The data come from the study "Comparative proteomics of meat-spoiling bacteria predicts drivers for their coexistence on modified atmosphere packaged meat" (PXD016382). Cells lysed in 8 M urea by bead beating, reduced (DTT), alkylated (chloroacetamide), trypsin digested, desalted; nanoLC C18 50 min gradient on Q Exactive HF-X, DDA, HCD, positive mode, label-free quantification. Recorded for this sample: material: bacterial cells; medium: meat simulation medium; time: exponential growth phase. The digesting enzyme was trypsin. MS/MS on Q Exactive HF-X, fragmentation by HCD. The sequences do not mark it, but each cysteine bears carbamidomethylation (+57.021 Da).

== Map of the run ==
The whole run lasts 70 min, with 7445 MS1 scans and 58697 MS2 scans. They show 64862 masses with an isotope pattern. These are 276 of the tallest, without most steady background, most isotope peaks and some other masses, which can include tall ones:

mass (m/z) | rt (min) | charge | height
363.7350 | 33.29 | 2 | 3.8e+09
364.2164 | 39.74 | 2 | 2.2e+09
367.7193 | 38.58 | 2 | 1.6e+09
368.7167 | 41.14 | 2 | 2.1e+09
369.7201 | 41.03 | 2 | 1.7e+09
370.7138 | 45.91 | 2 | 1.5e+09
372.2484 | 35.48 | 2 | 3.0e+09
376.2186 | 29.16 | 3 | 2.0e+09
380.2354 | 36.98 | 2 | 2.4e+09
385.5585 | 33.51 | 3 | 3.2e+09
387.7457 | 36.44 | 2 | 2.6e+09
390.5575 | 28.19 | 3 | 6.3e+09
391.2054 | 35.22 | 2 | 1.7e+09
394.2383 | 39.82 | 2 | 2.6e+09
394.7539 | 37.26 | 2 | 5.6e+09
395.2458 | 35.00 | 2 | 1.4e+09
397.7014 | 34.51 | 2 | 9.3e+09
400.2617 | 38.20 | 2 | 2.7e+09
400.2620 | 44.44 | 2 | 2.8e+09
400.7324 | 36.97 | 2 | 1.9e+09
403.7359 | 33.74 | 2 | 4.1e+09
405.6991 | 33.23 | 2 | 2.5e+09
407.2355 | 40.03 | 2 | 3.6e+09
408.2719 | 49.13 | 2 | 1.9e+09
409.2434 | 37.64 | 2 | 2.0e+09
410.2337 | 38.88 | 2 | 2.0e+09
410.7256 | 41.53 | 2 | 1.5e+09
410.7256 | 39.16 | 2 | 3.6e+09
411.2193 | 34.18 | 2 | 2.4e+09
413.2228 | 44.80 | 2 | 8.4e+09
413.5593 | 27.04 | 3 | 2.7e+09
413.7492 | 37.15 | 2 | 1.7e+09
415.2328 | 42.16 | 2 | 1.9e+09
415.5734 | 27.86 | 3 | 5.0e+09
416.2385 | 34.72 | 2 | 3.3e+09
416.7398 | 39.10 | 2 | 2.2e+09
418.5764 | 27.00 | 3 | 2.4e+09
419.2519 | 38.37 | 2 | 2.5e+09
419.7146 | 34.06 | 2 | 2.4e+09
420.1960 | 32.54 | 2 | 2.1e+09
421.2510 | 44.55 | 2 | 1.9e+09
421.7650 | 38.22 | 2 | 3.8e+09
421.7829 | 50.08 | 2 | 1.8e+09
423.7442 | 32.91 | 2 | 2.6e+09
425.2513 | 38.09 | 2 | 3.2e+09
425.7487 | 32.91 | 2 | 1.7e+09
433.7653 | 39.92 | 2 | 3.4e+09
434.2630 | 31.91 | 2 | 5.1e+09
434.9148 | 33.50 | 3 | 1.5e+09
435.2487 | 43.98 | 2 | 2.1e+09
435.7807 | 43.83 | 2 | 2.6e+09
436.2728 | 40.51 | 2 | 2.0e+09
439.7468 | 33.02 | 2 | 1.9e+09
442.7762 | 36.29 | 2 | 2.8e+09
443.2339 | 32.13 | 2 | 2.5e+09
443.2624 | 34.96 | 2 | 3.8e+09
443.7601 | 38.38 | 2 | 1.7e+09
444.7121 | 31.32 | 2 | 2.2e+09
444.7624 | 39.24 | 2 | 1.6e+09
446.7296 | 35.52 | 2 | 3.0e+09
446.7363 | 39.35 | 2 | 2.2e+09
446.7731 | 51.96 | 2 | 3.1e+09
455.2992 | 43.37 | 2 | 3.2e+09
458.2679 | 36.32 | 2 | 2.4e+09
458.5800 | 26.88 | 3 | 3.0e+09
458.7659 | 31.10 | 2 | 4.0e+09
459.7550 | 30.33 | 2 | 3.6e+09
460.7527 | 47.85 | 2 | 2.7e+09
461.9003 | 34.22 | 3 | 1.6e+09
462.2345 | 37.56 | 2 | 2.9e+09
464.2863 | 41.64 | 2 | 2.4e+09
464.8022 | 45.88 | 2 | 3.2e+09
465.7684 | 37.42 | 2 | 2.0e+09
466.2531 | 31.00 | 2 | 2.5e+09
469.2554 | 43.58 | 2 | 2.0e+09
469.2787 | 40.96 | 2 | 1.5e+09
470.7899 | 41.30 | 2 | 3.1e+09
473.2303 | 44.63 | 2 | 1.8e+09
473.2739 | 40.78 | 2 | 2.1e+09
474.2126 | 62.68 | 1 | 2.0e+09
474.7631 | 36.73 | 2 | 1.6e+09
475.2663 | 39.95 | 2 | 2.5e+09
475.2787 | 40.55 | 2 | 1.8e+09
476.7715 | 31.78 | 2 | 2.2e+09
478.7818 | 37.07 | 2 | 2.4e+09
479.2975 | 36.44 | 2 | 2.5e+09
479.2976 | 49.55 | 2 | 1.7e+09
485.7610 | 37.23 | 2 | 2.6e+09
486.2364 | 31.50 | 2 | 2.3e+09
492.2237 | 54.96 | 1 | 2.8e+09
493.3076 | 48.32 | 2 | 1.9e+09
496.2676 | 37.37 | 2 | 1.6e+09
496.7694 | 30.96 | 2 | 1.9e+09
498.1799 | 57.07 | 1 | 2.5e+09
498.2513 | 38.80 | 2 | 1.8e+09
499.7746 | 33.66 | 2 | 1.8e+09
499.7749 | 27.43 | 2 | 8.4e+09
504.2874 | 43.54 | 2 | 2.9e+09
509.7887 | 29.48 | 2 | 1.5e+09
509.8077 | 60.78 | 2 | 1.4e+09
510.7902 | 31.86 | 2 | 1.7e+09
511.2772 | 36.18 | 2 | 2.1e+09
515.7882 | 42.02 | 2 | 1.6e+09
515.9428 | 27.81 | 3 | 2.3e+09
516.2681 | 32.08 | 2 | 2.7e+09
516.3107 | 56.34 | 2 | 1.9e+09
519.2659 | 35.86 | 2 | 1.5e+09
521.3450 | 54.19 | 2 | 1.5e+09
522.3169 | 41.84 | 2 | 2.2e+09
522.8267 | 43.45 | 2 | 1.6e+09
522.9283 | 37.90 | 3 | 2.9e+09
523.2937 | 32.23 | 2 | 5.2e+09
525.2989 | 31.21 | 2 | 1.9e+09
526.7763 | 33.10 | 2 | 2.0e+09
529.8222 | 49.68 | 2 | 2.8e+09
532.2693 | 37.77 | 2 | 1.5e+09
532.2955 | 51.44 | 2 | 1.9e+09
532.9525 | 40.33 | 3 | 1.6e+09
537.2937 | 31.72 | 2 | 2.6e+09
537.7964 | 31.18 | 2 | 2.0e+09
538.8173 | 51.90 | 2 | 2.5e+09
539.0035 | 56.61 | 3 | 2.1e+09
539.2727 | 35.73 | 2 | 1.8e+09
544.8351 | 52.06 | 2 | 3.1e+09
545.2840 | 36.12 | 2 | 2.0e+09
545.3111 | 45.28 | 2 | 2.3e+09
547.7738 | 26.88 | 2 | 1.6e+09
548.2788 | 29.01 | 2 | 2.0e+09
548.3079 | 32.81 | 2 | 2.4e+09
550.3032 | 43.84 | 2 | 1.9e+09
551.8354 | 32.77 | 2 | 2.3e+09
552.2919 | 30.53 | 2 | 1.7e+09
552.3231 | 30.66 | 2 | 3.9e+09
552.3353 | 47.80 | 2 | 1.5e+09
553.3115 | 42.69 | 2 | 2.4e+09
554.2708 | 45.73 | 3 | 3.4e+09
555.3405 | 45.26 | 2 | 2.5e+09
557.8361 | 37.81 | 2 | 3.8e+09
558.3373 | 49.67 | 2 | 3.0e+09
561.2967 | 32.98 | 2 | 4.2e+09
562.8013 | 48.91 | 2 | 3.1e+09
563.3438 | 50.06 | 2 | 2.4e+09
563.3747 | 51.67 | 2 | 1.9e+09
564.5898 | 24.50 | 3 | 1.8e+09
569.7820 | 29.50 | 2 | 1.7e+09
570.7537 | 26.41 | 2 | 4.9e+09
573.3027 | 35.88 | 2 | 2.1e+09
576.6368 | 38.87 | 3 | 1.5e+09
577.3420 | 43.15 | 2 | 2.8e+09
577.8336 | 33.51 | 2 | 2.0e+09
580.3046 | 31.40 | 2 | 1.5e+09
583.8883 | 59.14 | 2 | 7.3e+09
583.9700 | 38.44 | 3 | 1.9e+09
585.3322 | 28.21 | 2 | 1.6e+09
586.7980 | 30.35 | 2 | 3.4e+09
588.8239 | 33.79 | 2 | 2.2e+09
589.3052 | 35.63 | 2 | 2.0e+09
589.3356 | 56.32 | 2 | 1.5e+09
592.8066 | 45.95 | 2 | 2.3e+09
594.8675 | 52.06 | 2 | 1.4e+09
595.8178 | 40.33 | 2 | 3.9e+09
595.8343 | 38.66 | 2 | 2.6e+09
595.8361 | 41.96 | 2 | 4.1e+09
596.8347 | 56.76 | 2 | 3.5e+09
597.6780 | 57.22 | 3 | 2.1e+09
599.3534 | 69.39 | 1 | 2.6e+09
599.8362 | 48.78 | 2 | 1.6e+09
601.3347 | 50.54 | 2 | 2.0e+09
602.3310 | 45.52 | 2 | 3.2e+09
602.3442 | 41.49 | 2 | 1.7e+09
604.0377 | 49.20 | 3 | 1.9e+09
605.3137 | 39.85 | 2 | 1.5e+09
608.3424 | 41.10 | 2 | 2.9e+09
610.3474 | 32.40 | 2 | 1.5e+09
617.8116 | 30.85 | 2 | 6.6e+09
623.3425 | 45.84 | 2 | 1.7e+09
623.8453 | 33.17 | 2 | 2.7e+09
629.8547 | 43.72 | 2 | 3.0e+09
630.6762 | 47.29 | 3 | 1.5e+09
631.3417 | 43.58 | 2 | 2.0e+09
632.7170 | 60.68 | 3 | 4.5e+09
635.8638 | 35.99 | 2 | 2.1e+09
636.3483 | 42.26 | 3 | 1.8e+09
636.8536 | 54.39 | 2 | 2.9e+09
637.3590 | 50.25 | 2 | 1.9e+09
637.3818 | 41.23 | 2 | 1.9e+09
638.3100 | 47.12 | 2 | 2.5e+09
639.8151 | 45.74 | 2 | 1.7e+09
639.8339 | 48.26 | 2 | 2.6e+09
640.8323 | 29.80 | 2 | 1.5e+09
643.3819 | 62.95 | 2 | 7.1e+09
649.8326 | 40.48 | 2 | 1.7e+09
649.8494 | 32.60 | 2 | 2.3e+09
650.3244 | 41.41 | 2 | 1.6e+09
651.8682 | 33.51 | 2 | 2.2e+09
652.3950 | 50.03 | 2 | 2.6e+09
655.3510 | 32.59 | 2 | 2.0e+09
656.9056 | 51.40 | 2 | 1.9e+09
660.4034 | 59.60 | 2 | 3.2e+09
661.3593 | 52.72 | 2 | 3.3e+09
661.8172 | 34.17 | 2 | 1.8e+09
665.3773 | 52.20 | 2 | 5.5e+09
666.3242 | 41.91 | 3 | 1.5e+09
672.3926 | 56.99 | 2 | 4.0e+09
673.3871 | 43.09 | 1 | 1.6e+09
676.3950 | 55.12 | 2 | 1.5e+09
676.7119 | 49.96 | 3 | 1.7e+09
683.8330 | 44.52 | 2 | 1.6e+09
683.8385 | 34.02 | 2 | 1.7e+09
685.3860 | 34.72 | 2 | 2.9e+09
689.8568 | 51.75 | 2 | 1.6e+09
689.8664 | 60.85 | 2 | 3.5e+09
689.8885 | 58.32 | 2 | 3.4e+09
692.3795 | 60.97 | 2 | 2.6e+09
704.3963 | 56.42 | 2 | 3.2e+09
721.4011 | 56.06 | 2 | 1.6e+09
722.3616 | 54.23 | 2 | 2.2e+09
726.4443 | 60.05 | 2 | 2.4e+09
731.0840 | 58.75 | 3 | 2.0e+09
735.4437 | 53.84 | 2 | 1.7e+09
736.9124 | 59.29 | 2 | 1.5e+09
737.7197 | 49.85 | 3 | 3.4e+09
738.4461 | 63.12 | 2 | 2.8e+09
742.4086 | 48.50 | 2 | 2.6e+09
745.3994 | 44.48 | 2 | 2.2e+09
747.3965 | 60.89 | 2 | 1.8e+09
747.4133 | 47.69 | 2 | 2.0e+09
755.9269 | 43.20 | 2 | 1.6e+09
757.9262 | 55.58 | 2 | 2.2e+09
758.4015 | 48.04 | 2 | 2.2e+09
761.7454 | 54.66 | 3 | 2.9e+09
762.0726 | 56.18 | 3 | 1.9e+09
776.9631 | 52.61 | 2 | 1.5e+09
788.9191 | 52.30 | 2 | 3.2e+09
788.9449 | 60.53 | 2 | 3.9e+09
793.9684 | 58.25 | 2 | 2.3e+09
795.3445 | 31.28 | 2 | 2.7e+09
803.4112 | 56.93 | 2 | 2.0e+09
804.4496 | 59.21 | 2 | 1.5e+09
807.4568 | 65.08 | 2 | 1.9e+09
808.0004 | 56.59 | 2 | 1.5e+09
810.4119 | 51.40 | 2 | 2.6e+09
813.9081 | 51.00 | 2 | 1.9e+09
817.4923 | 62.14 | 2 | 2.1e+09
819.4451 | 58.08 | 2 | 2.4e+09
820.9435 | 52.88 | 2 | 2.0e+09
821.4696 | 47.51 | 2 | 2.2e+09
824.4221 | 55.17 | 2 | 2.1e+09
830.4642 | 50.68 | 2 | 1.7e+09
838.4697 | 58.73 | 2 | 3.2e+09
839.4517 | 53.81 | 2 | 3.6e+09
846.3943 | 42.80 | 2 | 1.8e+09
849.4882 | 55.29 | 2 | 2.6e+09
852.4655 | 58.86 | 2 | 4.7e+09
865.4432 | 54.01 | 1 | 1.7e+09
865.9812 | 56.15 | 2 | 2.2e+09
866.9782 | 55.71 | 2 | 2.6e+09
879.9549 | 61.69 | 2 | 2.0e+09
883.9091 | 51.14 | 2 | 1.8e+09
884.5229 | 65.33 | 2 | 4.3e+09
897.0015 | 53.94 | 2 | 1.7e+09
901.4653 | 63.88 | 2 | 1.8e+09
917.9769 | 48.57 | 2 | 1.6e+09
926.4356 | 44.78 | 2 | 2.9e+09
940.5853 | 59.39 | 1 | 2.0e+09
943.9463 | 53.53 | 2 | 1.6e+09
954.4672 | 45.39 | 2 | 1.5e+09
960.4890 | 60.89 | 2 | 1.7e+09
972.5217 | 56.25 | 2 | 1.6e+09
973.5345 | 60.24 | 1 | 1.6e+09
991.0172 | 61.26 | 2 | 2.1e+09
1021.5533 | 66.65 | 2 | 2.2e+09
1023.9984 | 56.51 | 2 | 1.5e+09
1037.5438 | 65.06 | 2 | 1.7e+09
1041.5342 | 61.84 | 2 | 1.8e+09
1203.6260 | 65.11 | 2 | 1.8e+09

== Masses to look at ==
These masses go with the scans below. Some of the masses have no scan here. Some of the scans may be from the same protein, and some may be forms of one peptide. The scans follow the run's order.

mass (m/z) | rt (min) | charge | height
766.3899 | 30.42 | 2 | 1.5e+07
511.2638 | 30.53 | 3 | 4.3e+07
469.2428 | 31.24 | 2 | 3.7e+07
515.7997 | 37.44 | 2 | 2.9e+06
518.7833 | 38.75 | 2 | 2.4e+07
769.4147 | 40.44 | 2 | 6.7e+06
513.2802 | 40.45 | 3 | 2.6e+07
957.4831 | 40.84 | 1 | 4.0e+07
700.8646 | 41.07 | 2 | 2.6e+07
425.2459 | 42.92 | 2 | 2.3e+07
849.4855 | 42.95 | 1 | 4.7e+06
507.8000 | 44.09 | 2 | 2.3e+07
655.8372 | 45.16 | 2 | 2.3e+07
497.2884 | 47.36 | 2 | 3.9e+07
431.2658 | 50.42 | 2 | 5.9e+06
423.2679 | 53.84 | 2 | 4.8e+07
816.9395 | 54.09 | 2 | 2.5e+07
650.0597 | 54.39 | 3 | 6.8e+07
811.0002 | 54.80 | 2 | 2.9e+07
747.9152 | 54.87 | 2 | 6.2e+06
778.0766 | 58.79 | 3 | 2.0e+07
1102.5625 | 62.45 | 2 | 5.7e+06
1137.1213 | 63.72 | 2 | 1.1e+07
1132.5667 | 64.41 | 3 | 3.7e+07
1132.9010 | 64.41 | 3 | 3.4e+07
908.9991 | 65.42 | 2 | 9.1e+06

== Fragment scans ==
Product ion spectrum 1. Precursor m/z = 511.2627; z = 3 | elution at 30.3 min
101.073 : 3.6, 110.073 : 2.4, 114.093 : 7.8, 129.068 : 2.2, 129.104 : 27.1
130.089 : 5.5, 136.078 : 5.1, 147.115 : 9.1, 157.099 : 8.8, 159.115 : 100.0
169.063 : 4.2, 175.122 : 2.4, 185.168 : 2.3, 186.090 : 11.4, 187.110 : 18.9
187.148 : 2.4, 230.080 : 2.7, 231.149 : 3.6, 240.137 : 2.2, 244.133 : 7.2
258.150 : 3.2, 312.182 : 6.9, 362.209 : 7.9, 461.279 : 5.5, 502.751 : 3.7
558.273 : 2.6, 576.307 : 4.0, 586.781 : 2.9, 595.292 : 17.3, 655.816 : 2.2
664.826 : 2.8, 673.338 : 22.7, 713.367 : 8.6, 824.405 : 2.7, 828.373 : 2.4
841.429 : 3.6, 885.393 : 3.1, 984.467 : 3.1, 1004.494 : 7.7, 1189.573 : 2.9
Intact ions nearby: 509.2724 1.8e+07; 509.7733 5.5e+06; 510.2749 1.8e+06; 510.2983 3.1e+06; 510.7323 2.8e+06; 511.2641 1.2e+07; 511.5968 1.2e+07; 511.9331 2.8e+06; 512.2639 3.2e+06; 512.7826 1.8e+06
Peptide call: SVGVGQYQHDVSQK 0.99
Protein: RNA helicase transcriptional accessory protein (tex, A0A1D2LP95)
Annotated peaks: imm Q (101.073) | imm H (110.073) | y1-H2O (129.104) | y1-NH3 (130.089) | imm Y (136.078) | y1 (147.115) | VG internal (157.099) | a2 (159.115) | GQ internal (186.090) | b2 (187.110) | b3 (244.133) | y2-NH3 (258.150) | y3 (362.209) | y4 (461.279) | y8++ (502.751) | y9-NH3++ (558.273) | y5 (576.307) | y10-NH3++ (586.781) | y10++ (595.292) | y12-NH3++ (664.826) | y12++ (673.338) | y6 (713.367) | y7-NH3 (824.405) | y7 (841.429) | y8 (1004.494) | y10 (1189.573)

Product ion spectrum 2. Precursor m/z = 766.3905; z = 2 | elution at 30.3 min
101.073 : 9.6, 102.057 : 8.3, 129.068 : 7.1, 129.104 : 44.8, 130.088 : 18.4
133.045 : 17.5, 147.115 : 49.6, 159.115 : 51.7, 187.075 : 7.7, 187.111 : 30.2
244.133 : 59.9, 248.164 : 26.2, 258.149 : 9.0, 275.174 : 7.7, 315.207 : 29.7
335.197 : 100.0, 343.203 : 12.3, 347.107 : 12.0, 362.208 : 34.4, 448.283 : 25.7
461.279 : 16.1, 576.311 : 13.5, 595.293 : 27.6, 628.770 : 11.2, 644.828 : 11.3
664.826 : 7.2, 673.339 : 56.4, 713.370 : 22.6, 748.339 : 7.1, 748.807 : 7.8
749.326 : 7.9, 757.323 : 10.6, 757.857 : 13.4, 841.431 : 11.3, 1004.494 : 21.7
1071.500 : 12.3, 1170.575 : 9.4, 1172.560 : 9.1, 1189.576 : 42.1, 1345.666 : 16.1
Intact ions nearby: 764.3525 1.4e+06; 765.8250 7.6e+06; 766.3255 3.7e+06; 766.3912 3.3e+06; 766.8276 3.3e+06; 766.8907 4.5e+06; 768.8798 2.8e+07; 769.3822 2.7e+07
Same neutral mass as scan 1, in a different charge state and at about the same time. Recurring here: that scan's y4, y5, y6, y7, y8, y10, y10++ and y12++.
Peptide call: SVGVGQYQHDVSQK 0.99
Protein: RNA helicase transcriptional accessory protein (tex, A0A1D2LP95)
Annotated peaks: imm Q (101.073) | y1-H2O (129.104) | y1-NH3 (130.088) | y1 (147.115) | a2 (159.115) | b2 (187.111) | b3 (244.133) | y2-NH3 (258.149) | y2 (275.174) | a4 (315.207) | b4 (343.203) | y3 (362.208) | y4 (461.279) | y5 (576.311) | y10++ (595.293) | y11++ (644.828) | y12-NH3++ (664.826) | y12++ (673.339) | y6 (713.370) | y7 (841.431) | y8 (1004.494) | b10 (1071.500) | b11 (1170.575) | y10-NH3 (1172.560) | y10 (1189.576) | y12 (1345.666)

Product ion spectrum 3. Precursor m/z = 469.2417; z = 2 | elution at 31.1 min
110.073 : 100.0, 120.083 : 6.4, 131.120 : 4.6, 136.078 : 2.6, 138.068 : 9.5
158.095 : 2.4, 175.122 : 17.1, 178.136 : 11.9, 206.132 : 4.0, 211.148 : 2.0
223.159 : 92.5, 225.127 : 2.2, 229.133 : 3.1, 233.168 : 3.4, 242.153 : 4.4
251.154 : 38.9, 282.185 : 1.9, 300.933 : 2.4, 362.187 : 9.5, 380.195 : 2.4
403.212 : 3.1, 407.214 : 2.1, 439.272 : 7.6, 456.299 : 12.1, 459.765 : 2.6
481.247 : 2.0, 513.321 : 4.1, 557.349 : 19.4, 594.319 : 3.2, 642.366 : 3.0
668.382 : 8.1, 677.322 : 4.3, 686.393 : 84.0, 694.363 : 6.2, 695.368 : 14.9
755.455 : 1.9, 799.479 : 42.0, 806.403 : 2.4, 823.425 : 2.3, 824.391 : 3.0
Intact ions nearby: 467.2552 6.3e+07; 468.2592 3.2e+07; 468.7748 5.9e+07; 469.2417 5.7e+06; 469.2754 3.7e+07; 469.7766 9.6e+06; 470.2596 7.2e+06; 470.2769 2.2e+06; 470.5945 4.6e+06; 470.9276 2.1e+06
Peptide call: LFDQESAK 0.90
Protein: GTP-binding protein (CNY62_11355, A0A1D2LCW5)
Annotated peaks: imm F (120.083) | a2 (233.168) | y6 (677.322) | y7 (824.391)

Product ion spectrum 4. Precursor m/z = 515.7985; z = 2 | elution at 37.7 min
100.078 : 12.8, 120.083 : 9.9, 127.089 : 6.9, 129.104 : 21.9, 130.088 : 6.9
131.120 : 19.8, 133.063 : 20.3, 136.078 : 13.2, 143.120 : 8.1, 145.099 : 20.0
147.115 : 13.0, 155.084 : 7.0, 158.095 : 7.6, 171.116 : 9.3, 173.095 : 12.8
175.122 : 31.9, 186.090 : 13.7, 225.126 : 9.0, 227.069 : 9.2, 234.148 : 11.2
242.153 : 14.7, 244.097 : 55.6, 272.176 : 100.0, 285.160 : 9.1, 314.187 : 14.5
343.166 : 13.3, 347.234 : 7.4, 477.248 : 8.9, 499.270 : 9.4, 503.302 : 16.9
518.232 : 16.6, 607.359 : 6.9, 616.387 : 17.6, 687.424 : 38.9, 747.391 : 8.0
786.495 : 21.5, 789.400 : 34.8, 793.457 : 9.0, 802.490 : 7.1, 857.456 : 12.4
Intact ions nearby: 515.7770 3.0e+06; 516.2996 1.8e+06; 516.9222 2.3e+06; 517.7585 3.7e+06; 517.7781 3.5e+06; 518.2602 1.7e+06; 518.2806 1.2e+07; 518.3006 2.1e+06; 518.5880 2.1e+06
Peptide call: DQVAITAGVR picked at isotope +1 0.90; alternatively VALSM[+15.9949]IQPR 0.05
Protein: Chorismate synthase (aroC, A0A1D2LVS9)
Annotated peaks for the first candidate: y1-NH3 (158.095) | y1 (175.122) | b2-NH3 (227.069) | b2 (244.097) | y3-NH3 (314.187) | b3 (343.166) | y5 (503.302) | y6 (616.387) | y7 (687.424) | y8 (786.495)

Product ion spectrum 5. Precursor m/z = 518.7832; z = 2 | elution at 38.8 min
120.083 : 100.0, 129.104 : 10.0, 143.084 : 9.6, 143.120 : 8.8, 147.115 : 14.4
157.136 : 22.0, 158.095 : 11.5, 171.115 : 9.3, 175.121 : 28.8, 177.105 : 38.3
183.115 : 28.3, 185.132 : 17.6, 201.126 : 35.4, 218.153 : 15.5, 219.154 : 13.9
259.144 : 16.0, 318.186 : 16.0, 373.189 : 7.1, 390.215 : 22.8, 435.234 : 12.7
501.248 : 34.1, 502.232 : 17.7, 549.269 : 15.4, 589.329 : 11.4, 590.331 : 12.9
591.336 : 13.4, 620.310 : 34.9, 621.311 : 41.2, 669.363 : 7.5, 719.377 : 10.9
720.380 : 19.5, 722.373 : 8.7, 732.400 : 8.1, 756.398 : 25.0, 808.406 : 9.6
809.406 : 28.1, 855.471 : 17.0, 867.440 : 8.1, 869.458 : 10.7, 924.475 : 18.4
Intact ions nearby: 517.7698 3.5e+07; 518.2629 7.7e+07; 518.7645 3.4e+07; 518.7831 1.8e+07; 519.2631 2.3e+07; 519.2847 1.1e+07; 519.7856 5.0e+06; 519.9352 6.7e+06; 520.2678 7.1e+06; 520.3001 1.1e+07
Peptide call: LGFVATSGER 0.99
Protein: GNAT family N-acetyltransferase (BTBSAS_90018, A0A1D2L2T6)
Annotated peaks: imm F (120.083) | a2 (143.120) | y1-NH3 (158.095) | b2 (171.115) | y1 (175.121) | b3 (318.186) | y5 (549.269) | y6 (620.310) | y7 (719.377)

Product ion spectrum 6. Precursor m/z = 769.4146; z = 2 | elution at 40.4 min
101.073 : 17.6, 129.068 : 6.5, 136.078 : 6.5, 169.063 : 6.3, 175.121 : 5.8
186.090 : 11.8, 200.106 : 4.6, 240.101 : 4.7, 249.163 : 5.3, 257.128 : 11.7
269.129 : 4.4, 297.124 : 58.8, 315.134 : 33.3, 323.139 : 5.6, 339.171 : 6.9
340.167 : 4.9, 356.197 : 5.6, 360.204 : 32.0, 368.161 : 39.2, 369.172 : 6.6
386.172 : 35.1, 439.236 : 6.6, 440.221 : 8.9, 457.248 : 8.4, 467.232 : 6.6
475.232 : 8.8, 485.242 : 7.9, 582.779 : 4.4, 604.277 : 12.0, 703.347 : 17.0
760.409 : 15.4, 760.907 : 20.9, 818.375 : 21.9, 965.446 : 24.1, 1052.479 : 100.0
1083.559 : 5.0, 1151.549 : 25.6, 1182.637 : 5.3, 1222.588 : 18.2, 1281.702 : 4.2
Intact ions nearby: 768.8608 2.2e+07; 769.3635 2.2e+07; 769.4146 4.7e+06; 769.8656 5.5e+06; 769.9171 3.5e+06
Peptide call: QQVVEDLYRPYK 0.90
Protein: RNA helicase transcriptional accessory protein (tex, A0A1D2LP95)
Annotated peaks: a1 (101.073) | imm Y (136.078) | b2-NH3 (240.101) | b2 (257.128) | b3-NH3 (339.171) | b3 (356.197) | precursor-H2O++ (760.409) | precursor-NH3++ (760.907) | y8 (1083.559) | y9 (1182.637) | y10 (1281.702)

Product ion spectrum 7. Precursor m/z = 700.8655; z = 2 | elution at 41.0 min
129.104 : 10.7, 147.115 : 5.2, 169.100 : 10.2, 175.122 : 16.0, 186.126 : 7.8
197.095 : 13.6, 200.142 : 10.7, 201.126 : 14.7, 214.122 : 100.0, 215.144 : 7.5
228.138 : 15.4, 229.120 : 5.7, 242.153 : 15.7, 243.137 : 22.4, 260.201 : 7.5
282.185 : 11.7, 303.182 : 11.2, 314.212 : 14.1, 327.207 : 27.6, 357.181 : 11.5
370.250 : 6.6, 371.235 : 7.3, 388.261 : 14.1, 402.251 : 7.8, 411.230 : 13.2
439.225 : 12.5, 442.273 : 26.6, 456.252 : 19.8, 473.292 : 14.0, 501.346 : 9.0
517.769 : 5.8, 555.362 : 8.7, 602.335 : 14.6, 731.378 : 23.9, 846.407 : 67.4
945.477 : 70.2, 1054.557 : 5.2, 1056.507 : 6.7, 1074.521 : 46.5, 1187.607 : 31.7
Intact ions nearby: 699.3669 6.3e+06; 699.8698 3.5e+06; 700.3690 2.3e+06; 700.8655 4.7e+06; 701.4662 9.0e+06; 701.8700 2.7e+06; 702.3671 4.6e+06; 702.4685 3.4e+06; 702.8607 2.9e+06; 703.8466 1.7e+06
Peptide call: VNLEVDEEAVQR 0.99
Protein: RNA helicase transcriptional accessory protein (tex, A0A1D2LP95)
Annotated peaks: y1 (175.122) | a2 (186.126) | b2-NH3 (197.095) | NL-CO internal (200.142) | EV-CO internal (201.126) | b2 (214.122) | LE-CO internal (215.144) | NL internal (228.138) | EV internal (229.120) | LE internal (243.137) | y2 (303.182) | b3 (327.207) | NLE internal (357.181) | y3 (402.251) | b4-NH3 (439.225) | b4 (456.252) | y4 (473.292) | y5 (602.335) | y6 (731.378) | y7 (846.407) | y8 (945.477) | y9-H2O (1056.507) | y9 (1074.521) | y10 (1187.607)

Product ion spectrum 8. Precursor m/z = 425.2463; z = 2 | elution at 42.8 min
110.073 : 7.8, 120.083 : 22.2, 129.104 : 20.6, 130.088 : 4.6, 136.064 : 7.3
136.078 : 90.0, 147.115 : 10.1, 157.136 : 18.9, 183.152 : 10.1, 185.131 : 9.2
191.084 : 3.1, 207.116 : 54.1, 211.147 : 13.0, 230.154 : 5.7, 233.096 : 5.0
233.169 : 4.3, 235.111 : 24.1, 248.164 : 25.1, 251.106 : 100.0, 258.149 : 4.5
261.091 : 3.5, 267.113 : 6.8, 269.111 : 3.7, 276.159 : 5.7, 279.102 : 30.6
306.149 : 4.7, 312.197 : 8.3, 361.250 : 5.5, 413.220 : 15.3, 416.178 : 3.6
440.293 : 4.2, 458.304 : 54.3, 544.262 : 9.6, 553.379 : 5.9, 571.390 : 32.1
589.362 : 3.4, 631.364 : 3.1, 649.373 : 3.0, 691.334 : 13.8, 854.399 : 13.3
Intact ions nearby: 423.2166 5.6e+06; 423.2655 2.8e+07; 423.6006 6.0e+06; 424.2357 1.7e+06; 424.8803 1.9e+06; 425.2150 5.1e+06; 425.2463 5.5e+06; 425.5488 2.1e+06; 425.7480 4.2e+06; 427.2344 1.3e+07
Peptide call: DYLPLTK 0.99
Protein: UPF0637 protein CNY62_02315 (CNY62_02315, A0A1D2LTP5)
Annotated peaks: y1-H2O (129.104) | y1-NH3 (130.088) | imm Y (136.078) | y1 (147.115) | LP-CO internal (183.152) | LP internal (211.147) | y2-H2O (230.154) | y2 (248.164) | a2 (251.106) | b2-H2O (261.091) | b2 (279.102) | PLT internal (312.197) | y3 (361.250) | y4-H2O (440.293) | y4 (458.304) | y5-H2O (553.379) | y5 (571.390)
Further peaks fit a co-eluting peptide: IAYAYFMHEK, 3+, precursor 424.88. Ions: b2 (185.131) | y2 (276.159) | y3 (413.220) | y4 (544.262) | y5 (691.334) | y6 (854.399)

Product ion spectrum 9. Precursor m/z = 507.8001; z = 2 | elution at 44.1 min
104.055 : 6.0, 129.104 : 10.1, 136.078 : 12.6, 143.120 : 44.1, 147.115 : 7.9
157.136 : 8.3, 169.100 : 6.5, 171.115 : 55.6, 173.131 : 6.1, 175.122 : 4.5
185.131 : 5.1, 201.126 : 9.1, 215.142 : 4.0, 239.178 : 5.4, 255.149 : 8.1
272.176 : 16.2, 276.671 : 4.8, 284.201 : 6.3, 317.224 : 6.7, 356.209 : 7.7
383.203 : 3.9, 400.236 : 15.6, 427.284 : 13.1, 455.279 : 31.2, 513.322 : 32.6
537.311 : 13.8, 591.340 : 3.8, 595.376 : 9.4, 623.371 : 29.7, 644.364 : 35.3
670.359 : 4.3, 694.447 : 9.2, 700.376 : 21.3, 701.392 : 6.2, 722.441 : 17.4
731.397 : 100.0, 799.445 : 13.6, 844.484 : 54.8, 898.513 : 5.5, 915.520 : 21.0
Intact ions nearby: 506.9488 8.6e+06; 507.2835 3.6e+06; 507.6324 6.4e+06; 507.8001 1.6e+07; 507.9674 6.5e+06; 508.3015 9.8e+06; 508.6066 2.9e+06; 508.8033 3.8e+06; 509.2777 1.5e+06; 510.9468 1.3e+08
Peptide call: VALSMIQPR 0.99
Protein: RNA helicase transcriptional accessory protein (tex, A0A1D2LP95)
Annotated peaks: imm M (104.055) | a2 (143.120) | AL-CO internal (157.136) | b2 (171.115) | LS-CO internal (173.131) | y1 (175.122) | AL internal (185.131) | LS internal (201.126) | y2-NH3 (255.149) | y2 (272.176) | b3 (284.201) | y3 (400.236) | y4 (513.322) | y5 (644.364) | y6 (731.397) | y7 (844.484) | y8 (915.520)
Further peaks fit a co-eluting peptide: RAGAVPAVVYGYGIK, 3+, precursor 507.63. Ions: y1 (147.115) | y3 (317.224) | b4 (356.209) | b5 (455.279) | y5 (537.311) | b7 (623.371) | y6 (700.376) | b8 (722.441) | y7 (799.445) | y8 (898.513)

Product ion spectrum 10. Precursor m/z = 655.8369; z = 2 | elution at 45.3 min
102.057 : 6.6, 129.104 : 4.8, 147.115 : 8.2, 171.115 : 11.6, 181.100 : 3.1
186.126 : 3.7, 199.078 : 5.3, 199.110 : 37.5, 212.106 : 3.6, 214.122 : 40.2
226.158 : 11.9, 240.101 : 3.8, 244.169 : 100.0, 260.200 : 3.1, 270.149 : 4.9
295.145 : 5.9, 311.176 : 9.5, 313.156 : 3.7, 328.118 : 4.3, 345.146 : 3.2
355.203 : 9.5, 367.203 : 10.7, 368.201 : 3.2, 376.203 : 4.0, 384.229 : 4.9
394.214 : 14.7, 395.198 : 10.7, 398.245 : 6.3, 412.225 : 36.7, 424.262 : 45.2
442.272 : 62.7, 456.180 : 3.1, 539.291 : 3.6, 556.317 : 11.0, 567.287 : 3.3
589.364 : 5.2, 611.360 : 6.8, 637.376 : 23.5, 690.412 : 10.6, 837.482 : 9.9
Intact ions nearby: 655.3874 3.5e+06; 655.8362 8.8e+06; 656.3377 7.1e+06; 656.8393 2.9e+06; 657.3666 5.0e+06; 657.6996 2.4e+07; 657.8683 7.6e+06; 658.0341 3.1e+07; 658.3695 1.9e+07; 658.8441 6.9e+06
Peptide call: ESEQFTSELIK 0.90
Protein: RNA helicase transcriptional accessory protein (tex, A0A1D2LP95)
Annotated peaks: a1 (102.057) | y1-H2O (129.104) | y1 (147.115) | y2 (260.200) | b3-H2O (328.118) | b4-H2O (456.180) | y5 (589.364) | y6 (690.412) | y7 (837.482)

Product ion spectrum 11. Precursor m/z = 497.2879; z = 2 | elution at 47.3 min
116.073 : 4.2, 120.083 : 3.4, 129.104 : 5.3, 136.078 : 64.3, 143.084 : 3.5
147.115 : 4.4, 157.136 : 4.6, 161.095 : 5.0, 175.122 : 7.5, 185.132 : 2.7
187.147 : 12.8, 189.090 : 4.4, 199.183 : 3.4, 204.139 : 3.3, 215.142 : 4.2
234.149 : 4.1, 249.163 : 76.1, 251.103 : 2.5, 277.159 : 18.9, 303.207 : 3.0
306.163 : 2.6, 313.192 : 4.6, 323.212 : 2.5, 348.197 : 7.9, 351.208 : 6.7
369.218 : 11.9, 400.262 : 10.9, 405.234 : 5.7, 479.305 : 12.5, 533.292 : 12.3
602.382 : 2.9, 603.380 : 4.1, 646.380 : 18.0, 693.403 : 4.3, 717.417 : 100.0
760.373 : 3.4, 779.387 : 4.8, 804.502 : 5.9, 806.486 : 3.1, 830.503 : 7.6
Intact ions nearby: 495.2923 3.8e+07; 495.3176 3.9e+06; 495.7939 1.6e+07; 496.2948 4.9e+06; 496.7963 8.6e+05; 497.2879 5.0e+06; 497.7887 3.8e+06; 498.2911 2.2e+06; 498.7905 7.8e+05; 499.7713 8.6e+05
Peptide call: YIALQVMR 0.99
Protein: RNA helicase transcriptional accessory protein (tex, A0A1D2LP95)
Annotated peaks: imm Y (136.078) | IA-CO internal (157.136) | y1 (175.122) | IA internal (185.132) | a2 (249.163) | b2 (277.159) | y2 (306.163) | ALQ internal (313.192) | b3 (348.197) | y3 (405.234) | y4 (533.292) | y5 (646.380) | y6 (717.417) | y7 (830.503)

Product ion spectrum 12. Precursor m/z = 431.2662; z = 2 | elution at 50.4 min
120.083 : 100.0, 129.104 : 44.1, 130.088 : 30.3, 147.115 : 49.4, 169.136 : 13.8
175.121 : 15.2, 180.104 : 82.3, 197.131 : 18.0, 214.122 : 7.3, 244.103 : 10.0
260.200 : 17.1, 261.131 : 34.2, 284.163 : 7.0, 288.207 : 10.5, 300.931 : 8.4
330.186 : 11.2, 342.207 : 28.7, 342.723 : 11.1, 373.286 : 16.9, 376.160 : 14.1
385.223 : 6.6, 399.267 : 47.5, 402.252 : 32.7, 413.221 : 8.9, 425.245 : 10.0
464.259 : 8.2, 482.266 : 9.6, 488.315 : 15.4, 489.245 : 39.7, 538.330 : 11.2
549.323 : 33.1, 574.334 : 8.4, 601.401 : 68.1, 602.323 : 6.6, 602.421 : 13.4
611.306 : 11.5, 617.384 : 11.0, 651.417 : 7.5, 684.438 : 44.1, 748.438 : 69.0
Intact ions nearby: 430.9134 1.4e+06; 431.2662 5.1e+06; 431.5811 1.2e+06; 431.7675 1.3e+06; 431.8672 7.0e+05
Peptide call: IM[+15.9949]LDLIK 0.99
Protein: RNA helicase transcriptional accessory protein (tex, A0A1D2LP95)
Annotated peaks: y1-H2O (129.104) | y1-NH3 (130.088) | y1 (147.115) | b2-CH4SO (197.131) | y2 (260.200) | b2 (261.131) | LDL internal (342.207) | y3 (373.286) | M[+15.9949]LD internal (376.160) | precursor-CH4SO++ (399.267) | b4-CH4SO (425.245) | y4 (488.315) | b4 (489.245) | b5-CH4SO (538.330) | y5 (601.401) | b6-CH4SO (651.417) | y6-CH4SO (684.438) | y6 (748.438)

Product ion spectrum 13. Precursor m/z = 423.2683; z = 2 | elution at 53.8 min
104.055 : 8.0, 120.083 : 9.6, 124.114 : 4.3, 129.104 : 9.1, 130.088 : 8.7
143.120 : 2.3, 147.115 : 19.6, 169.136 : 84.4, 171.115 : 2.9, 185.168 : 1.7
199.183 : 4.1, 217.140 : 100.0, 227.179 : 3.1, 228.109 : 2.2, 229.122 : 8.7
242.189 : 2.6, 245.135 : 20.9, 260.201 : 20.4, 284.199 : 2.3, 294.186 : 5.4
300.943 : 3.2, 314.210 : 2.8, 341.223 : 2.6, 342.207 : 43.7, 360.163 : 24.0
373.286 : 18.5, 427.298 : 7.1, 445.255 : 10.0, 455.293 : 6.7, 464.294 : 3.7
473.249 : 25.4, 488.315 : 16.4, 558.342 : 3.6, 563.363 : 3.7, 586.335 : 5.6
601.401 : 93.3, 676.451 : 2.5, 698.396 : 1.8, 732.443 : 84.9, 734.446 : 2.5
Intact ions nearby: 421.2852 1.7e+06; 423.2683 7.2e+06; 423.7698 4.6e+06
Compared with scan 12, this peptide measures about 16.00 Da lighter. Recurring here: that scan's y1, y2, y3, y4 and y5. Moved by the same mass: that scan's b2 to 245.135, b4 to 473.249, y6 to 732.443.
Peptide call: IMLDLIK 0.99
Protein: RNA helicase transcriptional accessory protein (tex, A0A1D2LP95)
Annotated peaks: imm M (104.055) | y1-H2O (129.104) | y1-NH3 (130.088) | y1 (147.115) | LI-CO internal (199.183) | a2 (217.140) | LI internal (227.179) | LD internal (229.122) | y2-H2O (242.189) | b2 (245.135) | y2 (260.201) | LDL internal (342.207) | MLD internal (360.163) | y3 (373.286) | a4 (445.255) | LDLI internal (455.293) | b4 (473.249) | y4 (488.315) | a5 (558.342) | b5 (586.335) | y5 (601.401) | y6 (732.443)
Further peaks fit a co-eluting peptide: LGLVAVFK, 2+, precursor 423.78. Ions: b2 (171.115) | b3 (284.199) | y2 (294.186) | y4 (464.294) | y5 (563.363) | y6 (676.451)

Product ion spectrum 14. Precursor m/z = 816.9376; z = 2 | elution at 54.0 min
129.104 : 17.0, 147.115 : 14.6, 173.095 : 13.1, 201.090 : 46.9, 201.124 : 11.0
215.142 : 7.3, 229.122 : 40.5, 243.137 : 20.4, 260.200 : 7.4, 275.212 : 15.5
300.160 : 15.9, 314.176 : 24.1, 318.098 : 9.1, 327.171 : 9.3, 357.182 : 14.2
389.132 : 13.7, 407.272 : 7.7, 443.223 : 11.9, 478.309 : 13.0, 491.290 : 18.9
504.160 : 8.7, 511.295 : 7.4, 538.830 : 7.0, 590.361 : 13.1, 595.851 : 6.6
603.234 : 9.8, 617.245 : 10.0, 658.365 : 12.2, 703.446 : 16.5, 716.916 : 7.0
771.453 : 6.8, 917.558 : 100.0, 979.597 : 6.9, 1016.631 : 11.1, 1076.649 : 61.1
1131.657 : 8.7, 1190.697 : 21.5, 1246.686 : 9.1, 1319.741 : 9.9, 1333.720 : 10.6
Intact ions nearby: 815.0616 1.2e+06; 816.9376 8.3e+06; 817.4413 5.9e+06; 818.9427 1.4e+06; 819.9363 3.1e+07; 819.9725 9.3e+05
Peptide call: IDASDDVPTQIAFIK 0.99
Protein: GTP-binding protein (CNY62_11355, A0A1D2LCW5)
Annotated peaks: y1-H2O (129.104) | y1 (147.115) | a2 (201.124) | b2 (229.122) | y2 (260.200) | b3 (300.160) | SDD internal (318.098) | PTQ internal (327.171) | y3 (407.272) | y4 (478.309) | PTQIA internal (511.295) | b6 (617.245) | PTQIAF internal (658.365) | y8 (917.558) | y9 (1016.631) | y10 (1131.657) | y11 (1246.686) | y12 (1333.720)

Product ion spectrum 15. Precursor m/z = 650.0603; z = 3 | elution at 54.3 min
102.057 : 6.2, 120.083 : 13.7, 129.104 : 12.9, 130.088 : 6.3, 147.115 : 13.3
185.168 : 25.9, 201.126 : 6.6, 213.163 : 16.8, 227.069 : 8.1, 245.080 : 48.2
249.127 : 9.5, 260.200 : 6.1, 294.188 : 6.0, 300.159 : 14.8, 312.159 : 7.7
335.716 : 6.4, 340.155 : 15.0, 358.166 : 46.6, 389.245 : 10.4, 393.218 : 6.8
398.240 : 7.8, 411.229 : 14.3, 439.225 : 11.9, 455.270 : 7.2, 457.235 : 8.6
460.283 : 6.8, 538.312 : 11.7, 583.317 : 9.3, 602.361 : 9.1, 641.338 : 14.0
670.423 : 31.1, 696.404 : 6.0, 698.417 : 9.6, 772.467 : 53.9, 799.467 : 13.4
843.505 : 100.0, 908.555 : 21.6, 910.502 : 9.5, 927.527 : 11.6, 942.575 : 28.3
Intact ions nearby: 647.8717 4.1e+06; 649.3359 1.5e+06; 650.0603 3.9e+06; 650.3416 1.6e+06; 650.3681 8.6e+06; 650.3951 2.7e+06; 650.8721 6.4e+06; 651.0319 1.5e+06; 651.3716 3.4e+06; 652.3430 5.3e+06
Peptide call: VILKDEPLLQEPLALEK 0.99
Protein: UPF0637 protein CNY62_02315 (CNY62_02315, A0A1D2LTP5)
Annotated peaks: imm E (102.057) | y1-H2O (129.104) | y1-NH3 (130.088) | y1 (147.115) | a2 (185.168) | b2 (213.163) | y6++ (335.716) | y3 (389.245) | b7++ (398.240) | EPLA internal (411.229) | y4 (460.283) | y6 (670.423) | b6 (698.417) | y7 (799.467) | b8 (908.555) | y8-NH3 (910.502) | y8 (927.527)
Further peaks fit a co-eluting peptide: EDLVAGLNVELK, 2+, precursor 650.37. Ions: b2 (245.080) | y2 (260.200) | b3 (358.166) | b4 (457.235) | y5 (602.361) | y7 (772.467) | y8 (843.505) | y9 (942.575)

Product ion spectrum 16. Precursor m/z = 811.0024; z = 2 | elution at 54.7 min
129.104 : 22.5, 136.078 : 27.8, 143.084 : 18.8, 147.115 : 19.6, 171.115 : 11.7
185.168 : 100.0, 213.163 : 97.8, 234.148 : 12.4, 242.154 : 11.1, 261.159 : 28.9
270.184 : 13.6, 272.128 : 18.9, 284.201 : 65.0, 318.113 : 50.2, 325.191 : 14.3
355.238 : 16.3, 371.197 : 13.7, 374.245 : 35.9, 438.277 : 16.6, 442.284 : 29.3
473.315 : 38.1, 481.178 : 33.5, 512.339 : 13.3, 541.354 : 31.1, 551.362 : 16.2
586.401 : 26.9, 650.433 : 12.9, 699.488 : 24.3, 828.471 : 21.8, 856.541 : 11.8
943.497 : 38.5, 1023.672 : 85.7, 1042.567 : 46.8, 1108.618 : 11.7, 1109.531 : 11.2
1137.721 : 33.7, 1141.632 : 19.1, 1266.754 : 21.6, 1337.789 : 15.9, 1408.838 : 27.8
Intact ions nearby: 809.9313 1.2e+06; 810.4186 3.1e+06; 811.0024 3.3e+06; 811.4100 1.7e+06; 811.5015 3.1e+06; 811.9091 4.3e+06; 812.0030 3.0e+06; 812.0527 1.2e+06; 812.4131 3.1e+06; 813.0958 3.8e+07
Peptide call: IVAAENPNIIIVLNK 0.99
Protein: GTP-binding protein (CNY62_11355, A0A1D2LCW5)
Annotated peaks: y1-H2O (129.104) | AA internal (143.084) | y1 (147.115) | VA internal (171.115) | a2 (185.168) | b2 (213.163) | VAA internal (242.154) | y2 (261.159) | AAE internal (272.128) | b3 (284.201) | PNI internal (325.191) | b4 (355.238) | VAAE internal (371.197) | y3 (374.245) | PNII internal (438.277) | y4 (473.315) | y9++ (512.339) | PNIII internal (551.362) | y5 (586.401) | PNIIIV internal (650.433) | y6 (699.488) | y9 (1023.672) | y10 (1137.721) | y11 (1266.754) | y12 (1337.789) | y13 (1408.838)

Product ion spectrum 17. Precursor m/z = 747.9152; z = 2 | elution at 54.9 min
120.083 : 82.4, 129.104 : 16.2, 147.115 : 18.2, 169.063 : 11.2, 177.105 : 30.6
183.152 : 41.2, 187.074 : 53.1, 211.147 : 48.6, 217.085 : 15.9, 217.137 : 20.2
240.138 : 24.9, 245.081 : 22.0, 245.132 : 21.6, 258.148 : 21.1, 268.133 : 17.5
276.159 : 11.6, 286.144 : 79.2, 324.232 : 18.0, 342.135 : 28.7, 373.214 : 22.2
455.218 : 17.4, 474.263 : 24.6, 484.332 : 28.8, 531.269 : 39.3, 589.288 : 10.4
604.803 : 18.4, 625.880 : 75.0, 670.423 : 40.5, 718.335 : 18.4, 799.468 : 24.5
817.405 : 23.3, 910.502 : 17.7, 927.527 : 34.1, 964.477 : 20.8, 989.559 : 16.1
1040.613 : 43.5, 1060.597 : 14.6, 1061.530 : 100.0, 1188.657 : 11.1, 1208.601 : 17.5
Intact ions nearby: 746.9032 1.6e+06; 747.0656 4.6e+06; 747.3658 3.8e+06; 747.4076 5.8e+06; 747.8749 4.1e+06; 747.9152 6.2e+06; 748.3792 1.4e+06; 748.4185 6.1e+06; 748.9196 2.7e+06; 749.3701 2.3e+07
Compared with scan 15, this peptide measures about 453.34 Da lighter. The peaks in common include scan 15's y1, y6, y7 and y8. Moved by the same mass: that scan's b6 to 245.081 (b2 here), b8 to 455.218 (b4 here).
Peptide call: DEPLLQEPLALEK 0.99
Protein: UPF0637 protein CNY62_02315 (CNY62_02315, A0A1D2LTP5)
Annotated peaks: y1-H2O (129.104) | y1 (147.115) | a2 (217.085) | b2 (245.081) | y2-H2O (258.148) | y2 (276.159) | PLL internal (324.232) | b3 (342.135) | b4 (455.218) | y11++ (625.880) | y6 (670.423) | y7 (799.468) | y8-NH3 (910.502) | y8 (927.527) | y9 (1040.613)
Further peaks fit a co-eluting peptide: EGVFPFVEDTPEK, 2+, precursor 747.37. Ions: b2 (187.074) | b3 (286.144) | y3 (373.214) | y4 (474.263) | y5 (589.288) | y6 (718.335) | y7 (817.405) | y8 (964.477) | y9 (1061.530) | y10 (1208.601)

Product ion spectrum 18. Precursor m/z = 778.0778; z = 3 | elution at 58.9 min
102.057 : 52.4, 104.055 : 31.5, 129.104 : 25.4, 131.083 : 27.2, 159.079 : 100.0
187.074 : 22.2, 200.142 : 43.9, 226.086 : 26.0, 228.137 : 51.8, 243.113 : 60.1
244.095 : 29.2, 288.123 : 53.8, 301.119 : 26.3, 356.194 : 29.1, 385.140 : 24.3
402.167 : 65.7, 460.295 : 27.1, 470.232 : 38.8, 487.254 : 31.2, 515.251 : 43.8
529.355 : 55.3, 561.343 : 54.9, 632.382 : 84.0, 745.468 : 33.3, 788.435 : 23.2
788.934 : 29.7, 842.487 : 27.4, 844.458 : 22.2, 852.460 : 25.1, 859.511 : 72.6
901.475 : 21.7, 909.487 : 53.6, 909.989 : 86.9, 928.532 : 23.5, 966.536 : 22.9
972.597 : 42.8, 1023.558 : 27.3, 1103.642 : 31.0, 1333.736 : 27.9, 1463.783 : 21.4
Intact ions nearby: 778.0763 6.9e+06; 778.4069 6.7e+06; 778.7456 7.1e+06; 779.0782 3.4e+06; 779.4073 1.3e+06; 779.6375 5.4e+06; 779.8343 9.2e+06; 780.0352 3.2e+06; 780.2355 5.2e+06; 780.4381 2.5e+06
Peptide call: TGENINQLETEMLNLATANKK 0.99
Protein: GTP-binding protein (CNY62_11355, A0A1D2LCW5)
Annotated peaks: imm E (102.057) | imm M (104.055) | y1-H2O (129.104) | a2 (131.083) | b2 (159.079) | GE internal (187.074) | NI-CO internal (200.142) | EN-H2O internal (226.086) | NI internal (228.137) | NQ internal (243.113) | EN internal (244.095) | b3 (288.123) | GEN internal (301.119) | b4-NH3 (385.140) | b4 (402.167) | y4 (460.295) | b5 (515.251) | y5 (561.343) | y6 (632.382) | y7 (745.468) | y14++ (788.435) | y14++ iso1 (788.934) | y8-NH3 (842.487) | y15++ (852.460) | y8 (859.511) | y16++ (909.487) | y16++ iso1 (909.989) | y9 (972.597) | y10 (1103.642) | y12 (1333.736)

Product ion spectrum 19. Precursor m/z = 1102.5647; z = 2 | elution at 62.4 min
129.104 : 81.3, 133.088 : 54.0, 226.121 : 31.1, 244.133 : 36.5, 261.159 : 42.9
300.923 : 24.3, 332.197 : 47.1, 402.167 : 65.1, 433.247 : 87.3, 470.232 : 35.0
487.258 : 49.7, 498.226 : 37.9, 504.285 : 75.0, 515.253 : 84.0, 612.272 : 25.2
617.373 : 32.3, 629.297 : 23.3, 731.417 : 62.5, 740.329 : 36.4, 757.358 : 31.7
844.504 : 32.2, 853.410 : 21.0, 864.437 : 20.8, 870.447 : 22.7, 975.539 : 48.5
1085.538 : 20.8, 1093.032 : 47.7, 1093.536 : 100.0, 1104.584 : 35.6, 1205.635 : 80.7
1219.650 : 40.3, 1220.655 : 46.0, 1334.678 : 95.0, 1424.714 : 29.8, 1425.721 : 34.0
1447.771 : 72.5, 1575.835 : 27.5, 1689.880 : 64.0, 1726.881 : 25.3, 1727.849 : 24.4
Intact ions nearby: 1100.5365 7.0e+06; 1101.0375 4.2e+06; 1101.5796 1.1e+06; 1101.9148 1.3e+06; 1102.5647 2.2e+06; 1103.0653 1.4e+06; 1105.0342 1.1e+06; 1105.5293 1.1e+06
Against scan 18, this peptide measures about 128.10 Da lighter. Shared peaks include that scan's b4 and b5. Moved by the same mass: that scan's y4 to 332.197 (y3 here), y5 to 433.247 (y4 here), y6 to 504.285 (y5 here), y7 to 617.373 (y6 here), y8 to 731.417 (y7 here).
Peptide call: TGENINQLETEMLNLATANK 0.99
Protein: GTP-binding protein (CNY62_11355, A0A1D2LCW5)
Annotated peaks: y1-H2O (129.104) | y2-NH3 (244.133) | y2 (261.159) | y3 (332.197) | b4 (402.167) | y4 (433.247) | y5-NH3 (487.258) | b5-NH3 (498.226) | y5 (504.285) | b5 (515.253) | b6-NH3 (612.272) | y6 (617.373) | b6 (629.297) | y7 (731.417) | b7-NH3 (740.329) | b7 (757.358) | y8 (844.504) | b8-NH3 (853.410) | b8 (870.447) | y9 (975.539) | y10 (1104.584) | y11 (1205.635) | y12 (1334.678) | y13 (1447.771) | y14 (1575.835) | y15 (1689.880)

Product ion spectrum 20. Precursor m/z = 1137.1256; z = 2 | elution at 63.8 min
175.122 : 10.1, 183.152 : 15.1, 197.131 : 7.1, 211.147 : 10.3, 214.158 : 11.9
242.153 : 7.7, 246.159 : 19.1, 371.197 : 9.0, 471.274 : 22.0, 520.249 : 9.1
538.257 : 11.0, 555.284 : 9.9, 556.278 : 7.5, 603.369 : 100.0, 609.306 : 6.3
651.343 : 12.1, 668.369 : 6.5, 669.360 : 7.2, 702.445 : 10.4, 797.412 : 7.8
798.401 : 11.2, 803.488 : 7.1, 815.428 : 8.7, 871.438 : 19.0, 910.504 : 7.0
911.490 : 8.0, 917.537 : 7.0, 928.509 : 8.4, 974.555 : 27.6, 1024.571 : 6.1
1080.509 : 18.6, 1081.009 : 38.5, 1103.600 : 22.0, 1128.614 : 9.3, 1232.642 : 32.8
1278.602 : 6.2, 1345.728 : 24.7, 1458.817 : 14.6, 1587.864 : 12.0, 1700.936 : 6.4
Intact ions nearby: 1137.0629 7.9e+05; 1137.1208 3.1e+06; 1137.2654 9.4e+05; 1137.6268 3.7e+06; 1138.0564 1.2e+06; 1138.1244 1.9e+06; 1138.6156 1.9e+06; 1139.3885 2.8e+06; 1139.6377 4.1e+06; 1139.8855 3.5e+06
Peptide call: QIETTLELLEEGNTVPFIAR 0.99
Protein: RNA helicase transcriptional accessory protein (tex, A0A1D2LP95)
Annotated peaks: y1 (175.122) | VP internal (197.131) | a2 (214.158) | b2 (242.153) | y2 (246.159) | b3 (371.197) | b5-H2O (555.284) | y5 (603.369) | b6-H2O (668.369) | b6-NH3 (669.360) | y6 (702.445) | b7-H2O (797.412) | b7-NH3 (798.401) | y7 (803.488) | b7 (815.428) | b8-H2O (910.504) | b8-NH3 (911.490) | y8 (917.537) | b8 (928.509) | y9 (974.555) | b9-NH3 (1024.571) | y10 (1103.600) | precursor-NH3++ (1128.614) | y11 (1232.642) | y12 (1345.728) | y13 (1458.817) | y14 (1587.864) | y15 (1700.936)

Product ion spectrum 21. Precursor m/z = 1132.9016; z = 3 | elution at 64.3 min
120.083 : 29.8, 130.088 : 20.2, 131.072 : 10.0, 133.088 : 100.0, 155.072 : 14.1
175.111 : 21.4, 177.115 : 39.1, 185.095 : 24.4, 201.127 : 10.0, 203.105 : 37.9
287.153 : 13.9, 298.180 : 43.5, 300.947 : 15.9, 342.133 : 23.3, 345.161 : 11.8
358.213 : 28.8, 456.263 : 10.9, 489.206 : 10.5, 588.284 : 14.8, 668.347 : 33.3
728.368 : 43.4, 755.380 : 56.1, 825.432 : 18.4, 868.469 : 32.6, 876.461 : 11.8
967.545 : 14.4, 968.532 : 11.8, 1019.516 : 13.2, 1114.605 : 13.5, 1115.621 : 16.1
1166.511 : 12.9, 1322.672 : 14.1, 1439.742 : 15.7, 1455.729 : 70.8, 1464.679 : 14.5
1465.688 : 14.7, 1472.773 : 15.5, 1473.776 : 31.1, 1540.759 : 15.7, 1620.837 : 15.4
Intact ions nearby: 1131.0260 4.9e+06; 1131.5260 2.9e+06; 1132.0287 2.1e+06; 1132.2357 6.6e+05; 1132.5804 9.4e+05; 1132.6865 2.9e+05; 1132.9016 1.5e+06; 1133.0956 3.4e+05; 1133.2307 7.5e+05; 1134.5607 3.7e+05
Peptide call: TTISDSFLDN[+0.9840]QELFQSLPEDFVISPDHTAK picked at isotope +1 0.45; alternatively TTISDSFLDNQELFQSLPEDFVISPDHTAK picked at isotope +2 0.25; alternatively TTISDSFLDNQ[+0.9840]ELFQSLPEDFVISPDHTAK picked at isotope +1 0.10
Protein: UPF0637 protein CNY62_02315 (CNY62_02315, A0A1D2LTP5)
Annotated peaks for the first candidate: imm F (120.083) | y1-NH3 (130.088) | a2 (175.111) | b2-H2O (185.095) | y2-NH3 (201.127) | b2 (203.105) | b3-H2O (298.180) | PED internal (342.133) | y4 (456.263) | PEDF internal (489.206) | y6 (668.347) | y13++ (728.368) | y7 (755.380) | y8 (868.469) | y10 (1114.605) | y23++ (1322.672) | y13 (1455.729) | b13 (1465.688)

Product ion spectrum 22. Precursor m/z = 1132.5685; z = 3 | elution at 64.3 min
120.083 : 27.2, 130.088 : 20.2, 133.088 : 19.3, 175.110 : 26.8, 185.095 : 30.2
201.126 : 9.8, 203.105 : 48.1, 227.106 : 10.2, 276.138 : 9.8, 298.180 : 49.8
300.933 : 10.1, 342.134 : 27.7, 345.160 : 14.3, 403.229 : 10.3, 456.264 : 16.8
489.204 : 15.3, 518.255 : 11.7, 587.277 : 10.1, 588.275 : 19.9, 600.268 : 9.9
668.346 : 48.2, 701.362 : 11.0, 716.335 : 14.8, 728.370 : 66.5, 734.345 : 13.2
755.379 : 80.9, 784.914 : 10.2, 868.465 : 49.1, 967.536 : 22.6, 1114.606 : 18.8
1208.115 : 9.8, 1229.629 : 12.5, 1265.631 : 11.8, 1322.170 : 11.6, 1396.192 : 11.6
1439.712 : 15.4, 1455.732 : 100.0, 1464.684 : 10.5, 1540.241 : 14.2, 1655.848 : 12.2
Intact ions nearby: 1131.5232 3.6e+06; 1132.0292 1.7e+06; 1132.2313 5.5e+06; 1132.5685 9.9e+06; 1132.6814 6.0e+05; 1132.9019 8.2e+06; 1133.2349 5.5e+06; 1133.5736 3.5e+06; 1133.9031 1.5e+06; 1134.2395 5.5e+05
Peptide call: TTISDSFLDNQELFQSLPEDFVISPDHTAK picked at isotope +1 0.99
Protein: UPF0637 protein CNY62_02315 (CNY62_02315, A0A1D2LTP5)
Annotated peaks: imm F (120.083) | y1-NH3 (130.088) | a2 (175.110) | b2-H2O (185.095) | y2-NH3 (201.126) | b2 (203.105) | PE internal (227.106) | FQ internal (276.138) | b3-H2O (298.180) | PED internal (342.134) | y4 (456.264) | PEDF internal (489.204) | b5 (518.255) | b6-H2O (587.277) | PEDFV internal (588.275) | y6 (668.346) | PEDFVI internal (701.362) | y13++ (728.370) | b7-H2O (734.345) | y7 (755.379) | y14++ (784.914) | y8 (868.465) | y9 (967.536) | y10 (1114.606) | y21++ (1208.115) | y11 (1229.629) | y22++ (1265.631) | y23++ (1322.170) | y13 (1455.732) | y27++ (1540.241) | y15 (1655.848)

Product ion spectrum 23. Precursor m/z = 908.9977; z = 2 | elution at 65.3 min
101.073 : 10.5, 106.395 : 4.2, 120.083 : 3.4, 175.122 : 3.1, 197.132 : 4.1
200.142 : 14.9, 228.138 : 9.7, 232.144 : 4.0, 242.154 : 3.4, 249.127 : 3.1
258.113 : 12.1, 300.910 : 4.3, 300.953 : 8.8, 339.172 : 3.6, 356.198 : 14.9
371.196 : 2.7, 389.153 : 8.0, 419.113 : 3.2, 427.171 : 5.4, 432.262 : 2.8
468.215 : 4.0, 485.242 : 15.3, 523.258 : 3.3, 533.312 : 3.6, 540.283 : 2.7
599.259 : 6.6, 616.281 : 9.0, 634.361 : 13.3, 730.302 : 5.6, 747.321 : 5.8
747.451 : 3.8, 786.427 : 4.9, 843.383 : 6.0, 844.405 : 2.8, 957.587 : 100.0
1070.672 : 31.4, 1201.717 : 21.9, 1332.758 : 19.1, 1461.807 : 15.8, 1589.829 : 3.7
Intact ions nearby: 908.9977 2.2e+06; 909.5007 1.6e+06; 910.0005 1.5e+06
Peptide call: NLQEMMLPLITTTVGR 0.99
Protein: GTP-binding protein (CNY62_11355, A0A1D2LCW5)
Annotated peaks: imm Q (101.073) | y1 (175.122) | a2 (200.142) | b2 (228.138) | y2 (232.144) | LQ internal (242.154) | QE internal (258.113) | b3-NH3 (339.172) | b3 (356.198) | LQE internal (371.196) | QEM internal (389.153) | y4 (432.262) | b4-NH3 (468.215) | b4 (485.242) | y5 (533.312) | b5-NH3 (599.259) | b5 (616.281) | y6 (634.361) | b6-NH3 (730.302) | b6 (747.321) | y7 (747.451) | y14-H2O++ (786.427) | b7-NH3 (843.383) | y9 (957.587) | y10 (1070.672) | y11 (1201.717) | y12 (1332.758) | y13 (1461.807)

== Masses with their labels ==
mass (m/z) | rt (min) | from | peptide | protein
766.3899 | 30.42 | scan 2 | SVGVGQYQHDVSQK | tex
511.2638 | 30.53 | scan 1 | SVGVGQYQHDVSQK | tex
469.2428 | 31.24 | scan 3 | LFDQESAK | GTP-binding protein (A0A1D2LCW5)
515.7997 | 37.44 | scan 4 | DQVAITAGVR picked at isotope +1 | aroC
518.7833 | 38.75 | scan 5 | LGFVATSGER | GNAT family N-acetyltransferase (A0A1D2L2T6)
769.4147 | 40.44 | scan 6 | QQVVEDLYRPYK | tex
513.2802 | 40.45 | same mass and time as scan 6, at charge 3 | QQVVEDLYRPYK | tex
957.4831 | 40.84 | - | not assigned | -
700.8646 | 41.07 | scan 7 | VNLEVDEEAVQR | tex
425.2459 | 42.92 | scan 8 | DYLPLTK | UPF0637 protein CNY62_02315 (A0A1D2LTP5)
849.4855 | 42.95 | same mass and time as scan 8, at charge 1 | DYLPLTK | UPF0637 protein CNY62_02315 (A0A1D2LTP5)
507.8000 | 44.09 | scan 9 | VALSMIQPR | tex
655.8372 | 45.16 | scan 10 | ESEQFTSELIK | tex
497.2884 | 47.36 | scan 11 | YIALQVMR | tex
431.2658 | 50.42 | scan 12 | IM[+15.9949]LDLIK | tex
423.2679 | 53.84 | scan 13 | IMLDLIK | tex
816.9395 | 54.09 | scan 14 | IDASDDVPTQIAFIK | GTP-binding protein (A0A1D2LCW5)
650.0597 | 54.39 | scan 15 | VILKDEPLLQEPLALEK | UPF0637 protein CNY62_02315 (A0A1D2LTP5)
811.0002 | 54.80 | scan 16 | IVAAENPNIIIVLNK | GTP-binding protein (A0A1D2LCW5)
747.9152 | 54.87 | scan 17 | DEPLLQEPLALEK | UPF0637 protein CNY62_02315 (A0A1D2LTP5)
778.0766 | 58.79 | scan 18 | TGENINQLETEMLNLATANKK | GTP-binding protein (A0A1D2LCW5)
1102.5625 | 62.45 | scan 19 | TGENINQLETEMLNLATANK | GTP-binding protein (A0A1D2LCW5)
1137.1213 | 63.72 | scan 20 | QIETTLELLEEGNTVPFIAR | tex
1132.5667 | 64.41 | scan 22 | TTISDSFLDNQELFQSLPEDFVISPDHTAK picked at isotope +1 | UPF0637 protein CNY62_02315 (A0A1D2LTP5)
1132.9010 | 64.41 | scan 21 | TTISDSFLDN[+0.9840]QELFQSLPEDFVISPDHTAK picked at isotope +1 (uncertain) | UPF0637 protein CNY62_02315 (A0A1D2LTP5)
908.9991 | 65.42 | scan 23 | NLQEMMLPLITTTVGR | GTP-binding protein (A0A1D2LCW5)

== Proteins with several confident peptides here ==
- Scans 1, 2, 6, 7, 9, 10, 11, 12, 13 and 20: 8 peptides of RNA helicase transcriptional accessory protein (tex, A0A1D2LP95). These scans cover residues 19-38, 96-107, 237-256, 363-369, 386-396, 456-469 and 710-718 of its 721 residues.
- Scans 3, 14, 16, 18, 19 and 23: 6 peptides of GTP-binding protein (CNY62_11355, A0A1D2LCW5). These scans cover residues 12-19, 124-153, 169-189 and 254-269 of its 337 residues.
- Scans 8, 15, 17, 21 and 22: 4 peptides of UPF0637 protein CNY62_02315 (CNY62_02315, A0A1D2LTP5). These scans cover residues 111-147 and 170-186 of its 205 residues.